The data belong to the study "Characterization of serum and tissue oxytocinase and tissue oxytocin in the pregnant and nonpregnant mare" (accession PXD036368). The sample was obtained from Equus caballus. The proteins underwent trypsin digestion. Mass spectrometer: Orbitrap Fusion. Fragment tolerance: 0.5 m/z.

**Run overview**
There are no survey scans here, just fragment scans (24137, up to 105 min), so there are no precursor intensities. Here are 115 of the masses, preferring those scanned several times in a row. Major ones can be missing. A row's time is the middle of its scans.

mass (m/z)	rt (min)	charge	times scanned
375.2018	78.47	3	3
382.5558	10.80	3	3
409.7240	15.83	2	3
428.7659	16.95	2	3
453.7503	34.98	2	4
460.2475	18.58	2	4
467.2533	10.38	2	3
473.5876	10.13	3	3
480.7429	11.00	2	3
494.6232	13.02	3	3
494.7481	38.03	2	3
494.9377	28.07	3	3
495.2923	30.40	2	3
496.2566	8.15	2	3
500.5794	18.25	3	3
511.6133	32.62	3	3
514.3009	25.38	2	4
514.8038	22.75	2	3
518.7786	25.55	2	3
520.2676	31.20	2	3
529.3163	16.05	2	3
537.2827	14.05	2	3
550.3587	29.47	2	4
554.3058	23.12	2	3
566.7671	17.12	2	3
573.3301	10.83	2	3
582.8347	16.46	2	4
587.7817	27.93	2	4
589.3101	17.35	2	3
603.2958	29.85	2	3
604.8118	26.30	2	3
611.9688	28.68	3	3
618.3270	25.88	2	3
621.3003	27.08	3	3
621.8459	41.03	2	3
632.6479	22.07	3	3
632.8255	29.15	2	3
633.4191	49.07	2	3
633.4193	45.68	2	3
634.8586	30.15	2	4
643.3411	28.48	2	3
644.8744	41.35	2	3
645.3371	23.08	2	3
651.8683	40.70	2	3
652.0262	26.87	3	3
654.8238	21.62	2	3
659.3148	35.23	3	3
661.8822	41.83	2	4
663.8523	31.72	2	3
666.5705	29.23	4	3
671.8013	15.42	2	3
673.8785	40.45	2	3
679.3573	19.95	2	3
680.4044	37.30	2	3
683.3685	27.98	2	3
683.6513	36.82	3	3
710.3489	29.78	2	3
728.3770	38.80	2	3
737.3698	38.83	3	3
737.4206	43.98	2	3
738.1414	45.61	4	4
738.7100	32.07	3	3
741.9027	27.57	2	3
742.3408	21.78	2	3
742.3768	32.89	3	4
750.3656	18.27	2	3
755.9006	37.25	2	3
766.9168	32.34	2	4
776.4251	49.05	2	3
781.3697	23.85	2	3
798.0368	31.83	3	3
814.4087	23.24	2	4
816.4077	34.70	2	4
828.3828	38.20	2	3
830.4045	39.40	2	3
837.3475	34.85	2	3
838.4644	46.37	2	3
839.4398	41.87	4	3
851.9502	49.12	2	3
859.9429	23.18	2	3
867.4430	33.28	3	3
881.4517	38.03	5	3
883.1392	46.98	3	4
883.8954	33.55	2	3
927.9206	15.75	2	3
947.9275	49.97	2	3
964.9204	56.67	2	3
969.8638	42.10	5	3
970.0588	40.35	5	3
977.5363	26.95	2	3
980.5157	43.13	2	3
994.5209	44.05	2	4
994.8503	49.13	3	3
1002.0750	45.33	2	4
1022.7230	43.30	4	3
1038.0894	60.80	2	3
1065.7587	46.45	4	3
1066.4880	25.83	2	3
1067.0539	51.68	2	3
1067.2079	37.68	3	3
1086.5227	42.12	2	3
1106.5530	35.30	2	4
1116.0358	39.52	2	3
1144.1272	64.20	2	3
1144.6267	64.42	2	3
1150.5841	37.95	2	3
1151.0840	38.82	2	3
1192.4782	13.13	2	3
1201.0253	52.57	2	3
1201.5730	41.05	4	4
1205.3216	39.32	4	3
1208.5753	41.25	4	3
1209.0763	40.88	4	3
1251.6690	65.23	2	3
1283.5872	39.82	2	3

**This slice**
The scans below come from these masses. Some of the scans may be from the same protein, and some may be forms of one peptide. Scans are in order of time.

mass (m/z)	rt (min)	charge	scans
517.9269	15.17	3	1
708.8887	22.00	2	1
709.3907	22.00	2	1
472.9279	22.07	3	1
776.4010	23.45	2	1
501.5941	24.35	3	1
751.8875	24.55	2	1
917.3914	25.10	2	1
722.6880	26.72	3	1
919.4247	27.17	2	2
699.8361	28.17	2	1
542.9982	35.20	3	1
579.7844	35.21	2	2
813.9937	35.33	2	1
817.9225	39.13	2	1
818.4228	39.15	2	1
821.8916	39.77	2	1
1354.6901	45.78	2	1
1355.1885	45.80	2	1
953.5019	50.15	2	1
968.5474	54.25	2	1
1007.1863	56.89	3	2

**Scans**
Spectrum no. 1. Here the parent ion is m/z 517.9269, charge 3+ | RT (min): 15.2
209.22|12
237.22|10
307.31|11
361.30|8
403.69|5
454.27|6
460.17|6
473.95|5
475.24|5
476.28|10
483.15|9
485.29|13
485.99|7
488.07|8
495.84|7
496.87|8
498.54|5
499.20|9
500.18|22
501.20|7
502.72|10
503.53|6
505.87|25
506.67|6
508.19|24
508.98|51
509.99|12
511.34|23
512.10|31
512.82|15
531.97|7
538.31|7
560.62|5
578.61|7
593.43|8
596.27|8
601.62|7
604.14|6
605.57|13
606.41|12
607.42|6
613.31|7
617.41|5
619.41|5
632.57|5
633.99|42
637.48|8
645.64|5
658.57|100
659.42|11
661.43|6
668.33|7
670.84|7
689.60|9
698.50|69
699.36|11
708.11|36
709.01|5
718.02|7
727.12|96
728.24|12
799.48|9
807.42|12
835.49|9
Candidate: HVLQQFADHDVSR (high, 99%)
Ion assignments: y(3) 361.30, y(4) 476.28, y(5) 613.31, y(5)++ 307.31, y(7) 799.48, y(8)++ 473.95, y(11)++ 658.57, y(12)++ 708.11, b(2) 237.22, b(12)++ 689.60, a(2) 209.22, prec-H2O+++ 512.10

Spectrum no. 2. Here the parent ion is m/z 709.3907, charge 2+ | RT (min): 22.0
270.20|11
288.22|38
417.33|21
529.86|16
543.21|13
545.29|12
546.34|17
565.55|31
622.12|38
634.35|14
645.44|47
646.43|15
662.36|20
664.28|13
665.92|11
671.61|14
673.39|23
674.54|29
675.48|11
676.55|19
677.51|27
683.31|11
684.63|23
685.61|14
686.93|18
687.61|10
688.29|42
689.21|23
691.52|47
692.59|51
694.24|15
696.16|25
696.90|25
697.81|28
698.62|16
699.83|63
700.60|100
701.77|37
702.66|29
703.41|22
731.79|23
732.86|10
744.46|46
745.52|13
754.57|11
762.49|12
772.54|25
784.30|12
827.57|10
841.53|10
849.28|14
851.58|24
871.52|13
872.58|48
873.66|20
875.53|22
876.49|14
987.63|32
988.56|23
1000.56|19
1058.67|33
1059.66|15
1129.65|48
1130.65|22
Candidate: SSLAADKVVEEIR isolated at M+1 (high, 99%)
Ion assignments: y(3) 417.33, y(4) 546.34, y(5) 645.44, y(6) 744.46, y(7) 872.58, y(8) 987.63, y(9) 1058.67, y(9)++ 529.86, y(10) 1129.65, b(6) 545.29, b(7) 673.39, b(8) 772.54, b(9) 871.52, b(10) 1000.56, b(3)-H2O 270.20, y(2) or b(3) 288.22, y(10)++ or b(11)++ 565.55, y(11)++ or b(12)++ 622.12, prec-H2O++ 699.83, y(5) iso1 646.43, y(6) iso1 745.52, y(7) iso1 873.66, y(8) iso1 988.56, y(9) iso1 1059.66, y(10) iso1 1130.65

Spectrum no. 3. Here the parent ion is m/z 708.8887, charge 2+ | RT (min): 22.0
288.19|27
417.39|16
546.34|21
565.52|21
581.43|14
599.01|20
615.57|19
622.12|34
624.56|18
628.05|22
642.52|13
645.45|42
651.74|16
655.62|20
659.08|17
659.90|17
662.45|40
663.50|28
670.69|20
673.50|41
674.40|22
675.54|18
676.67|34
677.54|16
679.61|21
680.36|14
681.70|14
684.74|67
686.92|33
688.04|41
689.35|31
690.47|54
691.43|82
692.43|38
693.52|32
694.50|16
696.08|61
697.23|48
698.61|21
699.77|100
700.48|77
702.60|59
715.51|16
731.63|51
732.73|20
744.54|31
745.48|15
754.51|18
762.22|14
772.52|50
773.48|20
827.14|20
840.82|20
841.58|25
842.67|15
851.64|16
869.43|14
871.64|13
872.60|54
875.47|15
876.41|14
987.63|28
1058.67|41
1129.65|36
Candidate: SSLAADKVVEEIR (high, 99%)
Ion assignments: y(3) 417.39, y(4) 546.34, y(5) 645.45, y(6) 744.54, y(7) 872.60, y(8) 987.63, y(9) 1058.67, y(10) 1129.65, b(7) 673.50, b(8) 772.52, b(9) 871.64, b(8)-H2O 754.51, b(3) or y(2) 288.19, y(10)++ or b(11)++ 565.52, y(11)++ or b(12)++ 622.12, prec-H2O++ 699.77, b(7) iso1 674.40, y(6) iso1 745.48, b(8) iso1 773.48

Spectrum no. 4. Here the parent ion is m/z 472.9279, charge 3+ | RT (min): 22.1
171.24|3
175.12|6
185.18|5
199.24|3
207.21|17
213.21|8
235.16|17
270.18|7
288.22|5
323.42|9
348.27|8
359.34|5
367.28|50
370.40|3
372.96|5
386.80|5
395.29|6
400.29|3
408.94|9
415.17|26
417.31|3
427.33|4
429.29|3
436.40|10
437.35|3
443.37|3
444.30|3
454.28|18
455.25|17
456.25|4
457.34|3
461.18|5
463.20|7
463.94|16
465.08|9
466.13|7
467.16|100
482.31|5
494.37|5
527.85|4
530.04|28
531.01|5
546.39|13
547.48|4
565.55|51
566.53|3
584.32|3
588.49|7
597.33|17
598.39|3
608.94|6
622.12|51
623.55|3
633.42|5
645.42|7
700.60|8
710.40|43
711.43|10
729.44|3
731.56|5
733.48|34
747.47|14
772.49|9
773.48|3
The same neutral mass as scan 3, in a different charge state and at about the same time. Shared peaks include scan 3's b(8), y(3), y(4) and y(5).
Candidate: SSLAADKVVEEIR (high, 99%)
Ion assignments: y(3) 417.31, y(4) 546.39, y(5) 645.42, y(5)++ 323.42, y(8)++ 494.37, y(9)++ 530.04, y(11)+++ 415.17, b(4) 359.34, b(8) 772.49, b(9)++ 436.40, y(10)++ or b(11)++ 565.55, y(11)++ or b(12)++ 622.12, prec-H2O+++ 467.16, y(4) iso1 547.48, b(8) iso1 773.48

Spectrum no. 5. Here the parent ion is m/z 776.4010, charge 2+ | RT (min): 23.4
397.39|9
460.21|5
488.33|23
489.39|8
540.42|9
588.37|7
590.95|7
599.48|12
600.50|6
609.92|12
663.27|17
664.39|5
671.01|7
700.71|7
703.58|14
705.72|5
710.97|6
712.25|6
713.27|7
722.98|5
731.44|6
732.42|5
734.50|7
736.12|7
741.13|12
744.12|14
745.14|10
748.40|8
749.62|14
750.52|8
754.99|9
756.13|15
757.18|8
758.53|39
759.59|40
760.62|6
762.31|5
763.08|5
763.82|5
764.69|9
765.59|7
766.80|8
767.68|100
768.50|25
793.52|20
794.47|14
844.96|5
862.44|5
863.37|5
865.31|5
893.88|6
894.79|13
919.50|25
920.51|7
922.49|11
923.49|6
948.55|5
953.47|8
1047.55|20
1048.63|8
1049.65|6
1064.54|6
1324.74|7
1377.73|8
Candidate: QVNYQGQM(ox)VSLIR (high, 99%)
Ion assignments: y(4) 488.33, y(6) 734.50, y(7) 862.44, y(8) 919.50, y(8)++ 460.21, y(9) 1047.55, y(11) 1324.74, y(11)++ 663.27, b(9) 1064.54, b(12) 1377.73, y(12)-H2O++ 703.58, prec-H2O++ 767.68, y(4) iso1 489.39, y(8) iso1 920.51, y(9) iso1 1048.63

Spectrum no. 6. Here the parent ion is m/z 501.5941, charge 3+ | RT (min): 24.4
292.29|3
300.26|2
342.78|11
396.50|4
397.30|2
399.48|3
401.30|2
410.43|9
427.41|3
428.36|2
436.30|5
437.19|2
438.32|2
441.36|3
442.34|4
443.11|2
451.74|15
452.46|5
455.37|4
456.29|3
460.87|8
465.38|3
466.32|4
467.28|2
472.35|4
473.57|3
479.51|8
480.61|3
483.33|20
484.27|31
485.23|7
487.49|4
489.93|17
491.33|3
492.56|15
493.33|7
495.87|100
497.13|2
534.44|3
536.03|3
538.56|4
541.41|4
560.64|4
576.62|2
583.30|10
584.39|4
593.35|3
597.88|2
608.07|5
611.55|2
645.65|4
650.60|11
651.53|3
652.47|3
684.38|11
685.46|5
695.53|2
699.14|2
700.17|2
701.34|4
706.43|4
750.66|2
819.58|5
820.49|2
Candidate: LSKTEFLTFM(ox)NR (high, 99%)
Ion assignments: y(3) 436.30, y(4) 583.30, y(5) 684.38, y(5)++ 342.78, b(6) 706.43, b(7) 819.58, b(7)++ 410.43, b(8)++ 460.87, b(8)-H2O++ 451.74, prec-H2O+++ 495.87, y(4) iso1 584.39, y(5) iso1 685.46, b(7) iso1 820.49

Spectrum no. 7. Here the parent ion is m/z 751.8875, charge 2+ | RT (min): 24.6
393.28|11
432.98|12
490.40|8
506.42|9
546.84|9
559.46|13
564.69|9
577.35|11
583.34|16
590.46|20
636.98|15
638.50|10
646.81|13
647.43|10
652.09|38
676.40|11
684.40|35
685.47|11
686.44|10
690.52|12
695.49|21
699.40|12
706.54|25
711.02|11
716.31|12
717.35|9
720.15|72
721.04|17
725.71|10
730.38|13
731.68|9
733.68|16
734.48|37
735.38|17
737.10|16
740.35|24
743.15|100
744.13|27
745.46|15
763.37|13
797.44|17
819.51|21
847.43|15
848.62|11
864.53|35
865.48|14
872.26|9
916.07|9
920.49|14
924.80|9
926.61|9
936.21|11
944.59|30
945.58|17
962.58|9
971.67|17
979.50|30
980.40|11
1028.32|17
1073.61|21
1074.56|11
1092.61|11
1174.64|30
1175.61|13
The same neutral mass as scan 6, in a different charge state and at about the same time. Shared peaks include scan 6's b(6), b(7), y(4) and y(5).
Candidate: LSKTEFLTFM(ox)NR (high, 99%)
Ion assignments: y(4) 583.34, y(5) 684.40, y(6) 797.44, y(7) 944.59, y(8) 1073.61, y(9) 1174.64, y(10)++ 652.09, y(11)++ 695.49, b(5) 559.46, b(6) 706.54, b(7) 819.51, b(8) 920.49, prec-H2O++ 743.15, y(5) iso1 685.47, y(7) iso1 945.58, y(8) iso1 1074.56, y(9) iso1 1175.61

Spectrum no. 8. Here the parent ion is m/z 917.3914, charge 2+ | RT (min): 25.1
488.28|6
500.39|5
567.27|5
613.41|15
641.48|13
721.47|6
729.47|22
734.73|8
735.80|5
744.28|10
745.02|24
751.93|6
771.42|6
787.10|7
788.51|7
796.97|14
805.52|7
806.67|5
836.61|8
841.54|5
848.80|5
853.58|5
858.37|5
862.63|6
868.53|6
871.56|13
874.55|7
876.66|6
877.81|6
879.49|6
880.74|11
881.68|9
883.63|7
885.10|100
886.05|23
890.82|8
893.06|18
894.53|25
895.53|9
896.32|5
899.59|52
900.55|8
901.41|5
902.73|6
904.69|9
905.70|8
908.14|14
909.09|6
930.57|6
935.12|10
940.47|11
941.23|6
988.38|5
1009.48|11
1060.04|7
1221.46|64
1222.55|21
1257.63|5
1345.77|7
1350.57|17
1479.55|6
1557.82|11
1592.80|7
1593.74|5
Candidate: IQLEEPDDPDDDYGGR (high, 99%)
Ion assignments: y(5) 567.27, y(8) 894.53, y(9) 1009.48, y(11) 1221.46, y(12) 1350.57, y(13) 1479.55, y(14) 1592.80, y(14)++ 796.97, b(5) 613.41, b(8) 940.47, y(8) iso1 895.53, y(11) iso1 1222.55, y(14) iso1 1593.74

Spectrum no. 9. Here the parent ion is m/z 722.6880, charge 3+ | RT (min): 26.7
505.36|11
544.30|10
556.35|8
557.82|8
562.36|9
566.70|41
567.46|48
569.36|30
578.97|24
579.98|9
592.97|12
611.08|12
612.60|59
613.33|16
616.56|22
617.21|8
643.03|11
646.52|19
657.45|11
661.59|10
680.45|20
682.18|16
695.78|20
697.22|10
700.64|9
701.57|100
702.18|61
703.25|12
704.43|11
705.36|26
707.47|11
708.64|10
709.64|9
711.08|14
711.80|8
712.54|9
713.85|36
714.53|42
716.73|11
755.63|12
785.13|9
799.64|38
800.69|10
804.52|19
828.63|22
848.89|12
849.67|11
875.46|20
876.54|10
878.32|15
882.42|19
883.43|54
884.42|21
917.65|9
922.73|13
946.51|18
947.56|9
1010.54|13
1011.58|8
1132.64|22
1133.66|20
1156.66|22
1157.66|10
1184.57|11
Candidate: GAGHM(ox)VPTDKPLAAFTM(ox)FSR (high, 99%)
Ion assignments: y(4) 556.35, y(5) 657.45, y(6) 804.52, y(7) 875.46, y(8) 946.51, y(10) 1156.66, y(10)++ 578.97, y(11)++ 643.03, y(12)++ 700.64, y(14)++ 799.64, y(15)+++ 566.70, y(16)++ 922.73, b(6) 569.36, b(9) 882.42, b(10) 1010.54, b(12)++ 611.08, b(13)++ 646.52, b(14)++ 682.18, b(15)++ 755.63, y(7) iso1 876.54, y(8) iso1 947.56, b(10) iso1 1011.58, y(10) iso1 1157.66

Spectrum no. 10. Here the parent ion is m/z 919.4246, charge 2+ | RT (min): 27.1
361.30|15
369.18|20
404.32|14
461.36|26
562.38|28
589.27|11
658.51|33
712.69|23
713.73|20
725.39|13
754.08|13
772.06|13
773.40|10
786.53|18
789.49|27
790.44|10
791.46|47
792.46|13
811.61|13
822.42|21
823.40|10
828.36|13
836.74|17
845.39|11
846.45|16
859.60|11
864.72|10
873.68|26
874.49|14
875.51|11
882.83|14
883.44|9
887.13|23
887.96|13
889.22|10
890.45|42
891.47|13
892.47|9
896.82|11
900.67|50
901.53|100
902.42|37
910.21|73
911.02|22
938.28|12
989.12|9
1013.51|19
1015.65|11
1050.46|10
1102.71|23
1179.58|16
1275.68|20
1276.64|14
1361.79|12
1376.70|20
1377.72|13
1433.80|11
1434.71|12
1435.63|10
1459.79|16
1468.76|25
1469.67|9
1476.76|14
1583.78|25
Candidate: M(ox)DVSNLAMVMAPNC(cam)LR (very low, 35%); alternatively MDVSNLAMVM(ox)APNC(cam)LR (very low, 10%)
Ion assignments for the leading candidate: y(4) 562.38, y(11) 1275.68, y(13) 1476.76, b(11) 1179.58, y(13)-NH3 1459.79, prec-H2O++ 910.21

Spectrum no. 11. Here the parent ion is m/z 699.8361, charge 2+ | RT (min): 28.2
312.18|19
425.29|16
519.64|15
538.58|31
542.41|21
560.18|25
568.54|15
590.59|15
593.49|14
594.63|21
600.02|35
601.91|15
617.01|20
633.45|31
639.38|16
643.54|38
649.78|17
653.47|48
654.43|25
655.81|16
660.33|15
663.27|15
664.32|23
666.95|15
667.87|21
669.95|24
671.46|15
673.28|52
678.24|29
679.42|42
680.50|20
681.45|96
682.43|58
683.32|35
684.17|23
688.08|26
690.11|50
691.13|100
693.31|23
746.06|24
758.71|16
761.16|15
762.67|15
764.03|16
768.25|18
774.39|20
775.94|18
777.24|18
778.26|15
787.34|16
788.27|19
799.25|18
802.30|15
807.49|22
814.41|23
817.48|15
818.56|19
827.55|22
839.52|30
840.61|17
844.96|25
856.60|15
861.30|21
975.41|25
Candidate: LSDEDWDIIHR (high, 99%)
Ion assignments: y(2) 312.18, y(3) 425.29, y(4) 538.58, y(5) 653.47, y(6) 839.52, y(9)++ 600.02, y(10)++ 643.54, b(5) 560.18, b(7) 861.30, y(8)++ or b(5)-H2O 542.41, prec-H2O++ 691.13, y(5) iso1 654.43, y(6) iso1 840.61

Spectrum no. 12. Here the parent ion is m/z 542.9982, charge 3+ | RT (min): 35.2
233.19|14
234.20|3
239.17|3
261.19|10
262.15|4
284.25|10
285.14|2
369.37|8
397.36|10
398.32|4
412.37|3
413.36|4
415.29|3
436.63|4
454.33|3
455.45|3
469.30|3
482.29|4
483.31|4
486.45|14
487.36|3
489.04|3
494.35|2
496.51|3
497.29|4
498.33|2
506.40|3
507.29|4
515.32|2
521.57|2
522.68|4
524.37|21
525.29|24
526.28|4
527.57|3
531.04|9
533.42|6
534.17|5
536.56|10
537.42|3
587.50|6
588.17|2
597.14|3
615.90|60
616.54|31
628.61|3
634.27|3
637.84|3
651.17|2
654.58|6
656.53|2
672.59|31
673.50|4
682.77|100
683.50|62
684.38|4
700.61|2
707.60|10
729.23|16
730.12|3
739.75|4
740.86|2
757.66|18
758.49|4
Candidate: LGLLGLSNTLAIEGKK (high, 99%)
Ion assignments: y(10)++ 531.04, y(12)++ 615.90, y(13)++ 672.59, y(14)++ 729.23, y(14)+++ 486.45, y(15)++ 757.66, b(3) 284.25, b(4) 397.36, b(5) 454.33, b(7) 654.58, b(4) iso1 398.32

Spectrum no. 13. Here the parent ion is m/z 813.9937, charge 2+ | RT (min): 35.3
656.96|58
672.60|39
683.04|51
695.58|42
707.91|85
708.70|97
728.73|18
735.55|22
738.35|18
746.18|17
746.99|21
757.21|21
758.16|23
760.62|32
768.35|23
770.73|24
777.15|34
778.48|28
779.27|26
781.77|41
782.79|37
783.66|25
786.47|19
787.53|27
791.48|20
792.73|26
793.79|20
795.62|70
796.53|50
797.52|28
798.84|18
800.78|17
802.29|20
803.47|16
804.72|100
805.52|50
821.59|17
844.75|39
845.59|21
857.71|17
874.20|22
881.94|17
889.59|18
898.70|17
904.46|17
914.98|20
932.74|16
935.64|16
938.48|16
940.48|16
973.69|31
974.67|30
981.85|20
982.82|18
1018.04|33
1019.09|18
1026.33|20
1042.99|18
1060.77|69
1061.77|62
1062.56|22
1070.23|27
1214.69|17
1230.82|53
Candidate: LGLLGLSNTLAIEGKK (high, 99%)
Ion assignments: y(9) 973.69, y(10) 1060.77, y(12) 1230.82, y(13)++ 672.60

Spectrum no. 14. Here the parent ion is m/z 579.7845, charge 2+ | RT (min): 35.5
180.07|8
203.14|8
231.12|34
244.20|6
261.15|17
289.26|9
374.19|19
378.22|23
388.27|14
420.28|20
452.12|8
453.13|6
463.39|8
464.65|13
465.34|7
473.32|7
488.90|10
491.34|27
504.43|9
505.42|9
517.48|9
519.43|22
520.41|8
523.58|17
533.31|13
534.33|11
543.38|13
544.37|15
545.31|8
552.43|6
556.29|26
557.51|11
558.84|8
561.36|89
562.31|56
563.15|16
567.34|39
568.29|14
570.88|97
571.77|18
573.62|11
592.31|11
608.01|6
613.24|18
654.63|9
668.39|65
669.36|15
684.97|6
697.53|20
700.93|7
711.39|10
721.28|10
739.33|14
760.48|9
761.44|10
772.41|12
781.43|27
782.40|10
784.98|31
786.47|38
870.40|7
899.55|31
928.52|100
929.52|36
Candidate: TEFLTFMNR (high, 99%)
Ion assignments: y(2) 289.26, y(3) 420.28, y(4) 567.34, y(5) 668.39, y(6) 781.43, y(7) 928.52, b(2) 231.12, b(3) 378.22, b(4) 491.34, b(5) 592.31, b(6) 739.33, b(7) 870.40, b(4)-H2O 473.32, a(2) 203.14, a(4) 463.39, a(6) 711.39, prec-H2O++ 570.88, y(4) iso1 568.29, y(5) iso1 669.36, y(6) iso1 782.40, y(7) iso1 929.52

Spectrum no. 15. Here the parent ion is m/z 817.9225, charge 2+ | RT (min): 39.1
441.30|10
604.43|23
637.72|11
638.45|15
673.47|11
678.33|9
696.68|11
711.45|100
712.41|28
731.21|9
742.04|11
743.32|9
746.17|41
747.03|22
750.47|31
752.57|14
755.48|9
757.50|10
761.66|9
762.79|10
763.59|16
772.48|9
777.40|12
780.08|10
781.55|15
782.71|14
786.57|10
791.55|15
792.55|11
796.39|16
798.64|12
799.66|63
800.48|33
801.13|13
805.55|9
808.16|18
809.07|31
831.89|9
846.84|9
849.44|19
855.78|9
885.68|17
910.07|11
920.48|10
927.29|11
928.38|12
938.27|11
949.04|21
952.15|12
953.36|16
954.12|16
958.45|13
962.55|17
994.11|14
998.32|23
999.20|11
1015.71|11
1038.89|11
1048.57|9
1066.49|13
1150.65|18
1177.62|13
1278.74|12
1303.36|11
Candidate: GGELQSTLVFEEIGR (fairly high, 90%)
Ion assignments: y(6) 750.47, y(7) 849.44, y(8) 962.55, y(10) 1150.65, y(11) 1278.74, b(7) 673.47, b(8) 786.57, prec-H2O++ 809.07

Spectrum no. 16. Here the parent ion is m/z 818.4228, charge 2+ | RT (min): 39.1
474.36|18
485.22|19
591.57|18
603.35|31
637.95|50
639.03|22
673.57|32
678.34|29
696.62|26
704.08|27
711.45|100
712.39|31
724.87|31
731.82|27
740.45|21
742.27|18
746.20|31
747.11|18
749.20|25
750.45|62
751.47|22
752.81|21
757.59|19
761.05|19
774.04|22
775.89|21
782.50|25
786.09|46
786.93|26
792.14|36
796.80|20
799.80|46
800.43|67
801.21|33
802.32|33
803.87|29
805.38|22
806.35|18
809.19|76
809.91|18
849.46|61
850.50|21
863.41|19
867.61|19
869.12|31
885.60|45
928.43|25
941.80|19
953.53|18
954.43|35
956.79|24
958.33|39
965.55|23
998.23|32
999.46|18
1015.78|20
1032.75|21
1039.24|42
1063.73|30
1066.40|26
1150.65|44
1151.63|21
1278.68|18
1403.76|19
Candidate: GGELQSTLVFEEIGR isolated at M+1 (high, 99%)
Ion assignments: y(4) 474.36, y(5) 603.35, y(6) 750.45, y(7) 849.46, y(9) 1063.73, y(10) 1150.65, y(11) 1278.68, y(12)++ 696.62, y(13)++ 761.05, b(5) 485.22, b(9) 885.60, b(10) 1032.75, b(13) 1403.76, b(9)-H2O 867.61, prec-H2O++ 809.19, y(6) iso1 751.47, y(7) iso1 850.50, y(10) iso1 1151.63

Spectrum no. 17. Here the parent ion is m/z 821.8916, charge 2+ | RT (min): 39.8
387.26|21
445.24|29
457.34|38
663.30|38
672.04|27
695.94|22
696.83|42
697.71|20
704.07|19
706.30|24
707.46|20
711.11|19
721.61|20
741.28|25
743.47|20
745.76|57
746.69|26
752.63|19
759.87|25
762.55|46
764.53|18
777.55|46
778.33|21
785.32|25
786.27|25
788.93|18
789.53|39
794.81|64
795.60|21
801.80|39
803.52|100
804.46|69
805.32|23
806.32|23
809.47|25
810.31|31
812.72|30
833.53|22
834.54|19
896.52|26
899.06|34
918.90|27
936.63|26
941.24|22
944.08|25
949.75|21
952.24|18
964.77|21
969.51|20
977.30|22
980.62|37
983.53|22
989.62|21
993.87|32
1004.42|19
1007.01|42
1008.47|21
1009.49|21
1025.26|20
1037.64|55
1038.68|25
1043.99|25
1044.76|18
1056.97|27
Candidate: DM(ox)ETIGFAVYEVPR (fairly high, 90%)
Ion assignments: y(6) 762.55, y(7) 833.53, y(8) 980.62, y(9) 1037.64, y(13)++ 764.53, b(7) 810.31, b(6) or y(5) 663.30, y(9) iso1 1038.68

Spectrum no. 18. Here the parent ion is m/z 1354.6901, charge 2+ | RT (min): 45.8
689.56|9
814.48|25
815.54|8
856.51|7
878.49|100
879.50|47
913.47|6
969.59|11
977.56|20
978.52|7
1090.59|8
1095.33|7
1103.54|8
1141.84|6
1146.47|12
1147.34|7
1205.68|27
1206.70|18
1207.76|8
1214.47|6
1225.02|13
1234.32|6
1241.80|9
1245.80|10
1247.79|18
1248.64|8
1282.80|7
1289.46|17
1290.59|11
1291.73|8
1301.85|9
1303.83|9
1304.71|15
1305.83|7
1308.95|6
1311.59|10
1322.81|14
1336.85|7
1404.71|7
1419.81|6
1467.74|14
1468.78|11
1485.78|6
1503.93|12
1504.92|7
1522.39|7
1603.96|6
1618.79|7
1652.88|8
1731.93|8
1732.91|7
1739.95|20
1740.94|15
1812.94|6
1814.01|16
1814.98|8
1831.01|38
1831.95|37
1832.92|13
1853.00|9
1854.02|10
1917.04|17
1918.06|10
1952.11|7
Candidate: IQETGDIVISNAYVDLVPTSDM(ox)LAK (fairly high, 90%)
Ion assignments: y(8) 878.49, y(9) 977.56, y(10) 1090.59, y(11) 1205.68, y(12) 1304.71, y(13) 1467.74, y(15) 1652.88, y(16) 1739.95, y(17) 1853.00, y(18) 1952.11, y(23)++ 1234.32, b(8) 856.51, b(9) 969.59, b(12) 1241.80, b(13) 1404.71, b(14) 1503.93, b(15) 1618.79, b(16) 1731.93, b(17) 1831.01, b(14)-H2O 1485.78, b(17)-H2O 1812.94, b(17)-NH3 1814.01, y(8) iso1 879.50, y(9) iso1 978.52, y(11) iso1 1206.70, y(12) iso1 1305.83, y(13) iso1 1468.78, b(14) iso1 1504.92, b(16) iso1 1732.91, y(16) iso1 1740.94, b(17)-NH3 iso1 1814.98, b(17) iso1 1831.95, y(17) iso1 1854.02

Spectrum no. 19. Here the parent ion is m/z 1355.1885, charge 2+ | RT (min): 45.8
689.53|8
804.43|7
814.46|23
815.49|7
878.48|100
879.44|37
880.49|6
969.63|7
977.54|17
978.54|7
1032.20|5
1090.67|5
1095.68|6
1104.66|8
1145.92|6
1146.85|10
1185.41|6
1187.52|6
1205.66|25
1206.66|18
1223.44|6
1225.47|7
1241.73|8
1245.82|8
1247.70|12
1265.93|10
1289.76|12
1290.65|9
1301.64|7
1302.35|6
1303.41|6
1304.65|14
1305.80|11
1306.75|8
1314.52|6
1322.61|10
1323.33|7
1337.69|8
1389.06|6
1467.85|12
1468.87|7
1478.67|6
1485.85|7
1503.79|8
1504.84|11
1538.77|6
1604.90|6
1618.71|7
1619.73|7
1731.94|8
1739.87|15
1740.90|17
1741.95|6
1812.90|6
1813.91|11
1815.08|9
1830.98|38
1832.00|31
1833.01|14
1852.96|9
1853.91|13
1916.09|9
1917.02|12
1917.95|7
Candidate: IQETGDIVISNAYVDLVPTSDM(ox)LAK isolated at M+1 (medium, 75%); alternatively IQETGDIVISNAYVDLVP(ox)TSDMLAK isolated at M+1 (very low, 15%)
Ion assignments for the leading candidate: y(8) 878.48, y(9) 977.54, y(11) 1205.66, y(12) 1304.65, y(13) 1467.85, y(14) 1538.77, y(16) 1739.87, y(17) 1852.96, b(9) 969.63, b(12) 1241.73, b(14) 1503.79, b(15) 1618.71, b(16) 1731.94, b(17) 1830.98, b(14)-H2O 1485.85, b(17)-H2O 1812.90, b(17)-NH3 1813.91, y(8) iso1 879.44, y(9) iso1 978.54, y(11) iso1 1206.66, y(12) iso1 1305.80, y(13) iso1 1468.87, b(15) iso1 1619.73, y(16) iso1 1740.90, b(17)-NH3 iso1 1815.08, b(17) iso1 1832.00

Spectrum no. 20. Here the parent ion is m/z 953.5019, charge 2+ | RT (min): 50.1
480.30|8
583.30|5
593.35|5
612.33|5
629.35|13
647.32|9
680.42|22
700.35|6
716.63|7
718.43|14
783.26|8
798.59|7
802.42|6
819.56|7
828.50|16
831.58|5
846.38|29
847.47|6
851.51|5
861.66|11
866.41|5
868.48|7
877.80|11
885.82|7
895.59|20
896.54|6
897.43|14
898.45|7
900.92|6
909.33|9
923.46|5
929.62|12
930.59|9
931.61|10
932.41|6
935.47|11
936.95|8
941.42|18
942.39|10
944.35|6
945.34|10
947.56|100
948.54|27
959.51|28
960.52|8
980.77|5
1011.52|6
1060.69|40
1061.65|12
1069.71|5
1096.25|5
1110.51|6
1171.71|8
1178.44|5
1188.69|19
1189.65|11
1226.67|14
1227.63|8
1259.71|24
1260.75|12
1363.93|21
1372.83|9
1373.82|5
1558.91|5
Candidate: SM(ox)LGELAQIPGLSLDFAK (high, 99%)
Ion assignments: y(4) 480.30, y(5) 593.35, y(6) 680.42, y(9) 947.56, y(10) 1060.69, y(11) 1188.69, y(12) 1259.71, y(13) 1372.83, y(15) 1558.91, b(6) 647.32, b(7) 718.43, b(8) 846.38, b(9) 959.51, b(12) 1226.67, y(9)-H2O 929.62, y(11)-NH3 1171.71, b(6)-H2O 629.35, b(7)-H2O 700.35, b(8)-H2O 828.50, b(9)-H2O 941.42, b(8) iso1 847.47, y(9)-H2O iso1 930.59, b(9)-H2O iso1 942.39, y(9) iso1 948.54, b(9) iso1 960.52, y(10) iso1 1061.65, y(11) iso1 1189.65, b(12) iso1 1227.63, y(12) iso1 1260.75, y(13) iso1 1373.82

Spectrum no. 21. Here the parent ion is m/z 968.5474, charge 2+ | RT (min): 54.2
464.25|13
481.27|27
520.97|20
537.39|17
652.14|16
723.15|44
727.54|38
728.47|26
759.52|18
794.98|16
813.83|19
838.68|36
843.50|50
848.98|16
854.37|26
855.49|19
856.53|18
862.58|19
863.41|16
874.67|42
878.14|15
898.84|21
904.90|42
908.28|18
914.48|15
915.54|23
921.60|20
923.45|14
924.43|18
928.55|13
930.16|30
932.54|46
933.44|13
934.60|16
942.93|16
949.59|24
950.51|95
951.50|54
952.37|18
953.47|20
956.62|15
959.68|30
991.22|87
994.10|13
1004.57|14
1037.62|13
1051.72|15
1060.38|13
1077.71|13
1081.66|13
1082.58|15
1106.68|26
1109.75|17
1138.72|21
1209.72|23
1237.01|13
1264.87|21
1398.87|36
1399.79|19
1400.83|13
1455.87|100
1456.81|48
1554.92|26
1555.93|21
Candidate: GPNIVGPYGLLQPIADALK (fairly high, 90%)
Ion assignments: y(7) 727.54, y(11) 1138.72, y(13) 1398.87, y(14) 1455.87, y(15) 1554.92, b(5) 481.27, b(12) 1209.72, b(5)-NH3 464.25, b(10)-H2O 950.51, b(9) or y(8) 855.49, y(10) or b(11) 1081.66, prec-H2O++ 959.68, b(10)-H2O iso1 951.50, y(13) iso1 1399.79, y(14) iso1 1456.81, y(15) iso1 1555.93

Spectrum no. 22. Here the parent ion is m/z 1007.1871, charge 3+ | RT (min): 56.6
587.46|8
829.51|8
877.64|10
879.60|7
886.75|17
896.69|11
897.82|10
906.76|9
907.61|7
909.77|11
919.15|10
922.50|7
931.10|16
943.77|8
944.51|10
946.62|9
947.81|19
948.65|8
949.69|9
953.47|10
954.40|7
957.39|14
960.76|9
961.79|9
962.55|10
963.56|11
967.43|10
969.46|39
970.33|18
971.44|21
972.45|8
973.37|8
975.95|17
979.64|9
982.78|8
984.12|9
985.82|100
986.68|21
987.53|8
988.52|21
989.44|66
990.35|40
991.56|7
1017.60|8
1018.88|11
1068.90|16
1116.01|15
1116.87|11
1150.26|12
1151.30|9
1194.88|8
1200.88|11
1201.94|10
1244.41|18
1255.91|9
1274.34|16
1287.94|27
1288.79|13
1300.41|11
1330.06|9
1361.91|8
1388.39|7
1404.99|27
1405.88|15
Candidate: LPSFSSTYTELEAIM(ox)YALGVGASIKEPK isolated at M+1 (fairly high, 90%)
Ion assignments: y(8) 829.51, y(10) 985.82, y(18)++ 953.47, y(20)++ 1068.90, y(21)++ 1150.26, y(22)++ 1200.88, y(23)++ 1244.41, y(24)++ 1287.94, y(26)++ 1404.99, y(27)+++ 969.46, b(18)++ 1017.60, b(26)++ 1388.39, y(10) iso1 986.68

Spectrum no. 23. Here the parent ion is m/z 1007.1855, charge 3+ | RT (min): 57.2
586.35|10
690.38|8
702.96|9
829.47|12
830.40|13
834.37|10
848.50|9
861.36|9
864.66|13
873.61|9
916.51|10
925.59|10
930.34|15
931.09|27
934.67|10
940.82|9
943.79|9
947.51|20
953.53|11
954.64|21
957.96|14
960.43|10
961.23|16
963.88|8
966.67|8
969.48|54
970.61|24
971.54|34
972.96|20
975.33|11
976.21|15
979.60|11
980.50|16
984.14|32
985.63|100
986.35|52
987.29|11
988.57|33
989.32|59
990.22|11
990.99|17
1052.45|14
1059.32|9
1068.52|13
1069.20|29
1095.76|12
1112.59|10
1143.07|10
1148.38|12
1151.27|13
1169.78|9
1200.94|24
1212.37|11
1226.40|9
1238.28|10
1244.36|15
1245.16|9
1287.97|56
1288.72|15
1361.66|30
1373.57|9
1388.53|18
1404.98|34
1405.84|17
Candidate: LPSFSSTYTELEAIM(ox)YALGVGASIKEPK isolated at M+1 (fairly high, 90%)
Ion assignments: y(8) 829.47, y(10) 985.63, y(12) 1169.78, y(18)++ 953.53, y(20)++ 1068.52, y(22)++ 1200.94, y(23)++ 1244.36, y(24)++ 1287.97, y(25)++ 1361.66, y(26)++ 1404.98, y(27)+++ 969.48, b(11) 1226.40, b(16)++ 925.59, b(17)++ 961.23, b(20)++ 1095.76, b(26)++ 1388.53

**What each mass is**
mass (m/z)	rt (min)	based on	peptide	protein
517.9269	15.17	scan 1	HVLQQFADHDVSR	HSD17B4
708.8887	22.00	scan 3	SSLAADKVVEEIR	HSD17B4
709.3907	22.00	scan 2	SSLAADKVVEEIR isolated at M+1	HSD17B4
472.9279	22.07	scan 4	SSLAADKVVEEIR	HSD17B4
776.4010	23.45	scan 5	QVNYQGQM(ox)VSLIR	CAPN1
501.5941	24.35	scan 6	LSKTEFLTFM(ox)NR	S100A11
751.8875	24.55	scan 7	LSKTEFLTFM(ox)NR	S100A11
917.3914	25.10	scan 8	IQLEEPDDPDDDYGGR	CAPN1
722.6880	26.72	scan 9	GAGHM(ox)VPTDKPLAAFTM(ox)FSR	CTSA
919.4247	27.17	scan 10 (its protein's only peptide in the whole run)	M(ox)DVSNLAMVMAPNC(cam)LR (only a guess)	ARHGAP39, if the peptide is right (rests on one peptide)
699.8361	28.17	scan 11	LSDEDWDIIHR	HSD17B4
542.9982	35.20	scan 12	LGLLGLSNTLAIEGKK	HSD17B4
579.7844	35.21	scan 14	TEFLTFMNR	S100A11
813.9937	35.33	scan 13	LGLLGLSNTLAIEGKK	HSD17B4
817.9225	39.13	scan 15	GGELQSTLVFEEIGR	HSD17B4
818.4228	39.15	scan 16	GGELQSTLVFEEIGR isolated at M+1	HSD17B4
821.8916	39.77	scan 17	DM(ox)ETIGFAVYEVPR	CAPN1
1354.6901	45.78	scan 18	IQETGDIVISNAYVDLVPTSDM(ox)LAK	HSD17B4
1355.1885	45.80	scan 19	IQETGDIVISNAYVDLVPTSDM(ox)LAK isolated at M+1 (site uncertain)	HSD17B4
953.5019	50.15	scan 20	SM(ox)LGELAQIPGLSLDFAK	HSD17B4
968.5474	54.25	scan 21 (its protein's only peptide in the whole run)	GPNIVGPYGLLQPIADALK	MT-ND1 (rests on one peptide)
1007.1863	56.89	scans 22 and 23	LPSFSSTYTELEAIM(ox)YALGVGASIKEPK isolated at M+1	HSD17B4

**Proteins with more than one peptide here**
- Scans 1, 2, 3, 4, 11, 12, 13, 15, 16, 18, 19, 20, 22 and 23: 8 peptides of Peroxisomal multifunctional enzyme type 2 (HSD17B4, A0A3Q2LE65). These scans cover residues 166-178, 226-236, 284-299, 447-474, 500-517, 633-645, 680-704 and 709-723 of its 826 residues.
- Scans 5, 8 and 17: 3 peptides of Calpain-1 catalytic subunit (CAPN1, A0A9L0T9Z7). These scans cover residues 295-307, 413-428 and 452-465 of its 729 residues.
- Scans 6, 7 and 14: 2 peptides of Protein S100 (S100A11, F7BND9). These scans cover residues 34-45 of its 105 residues.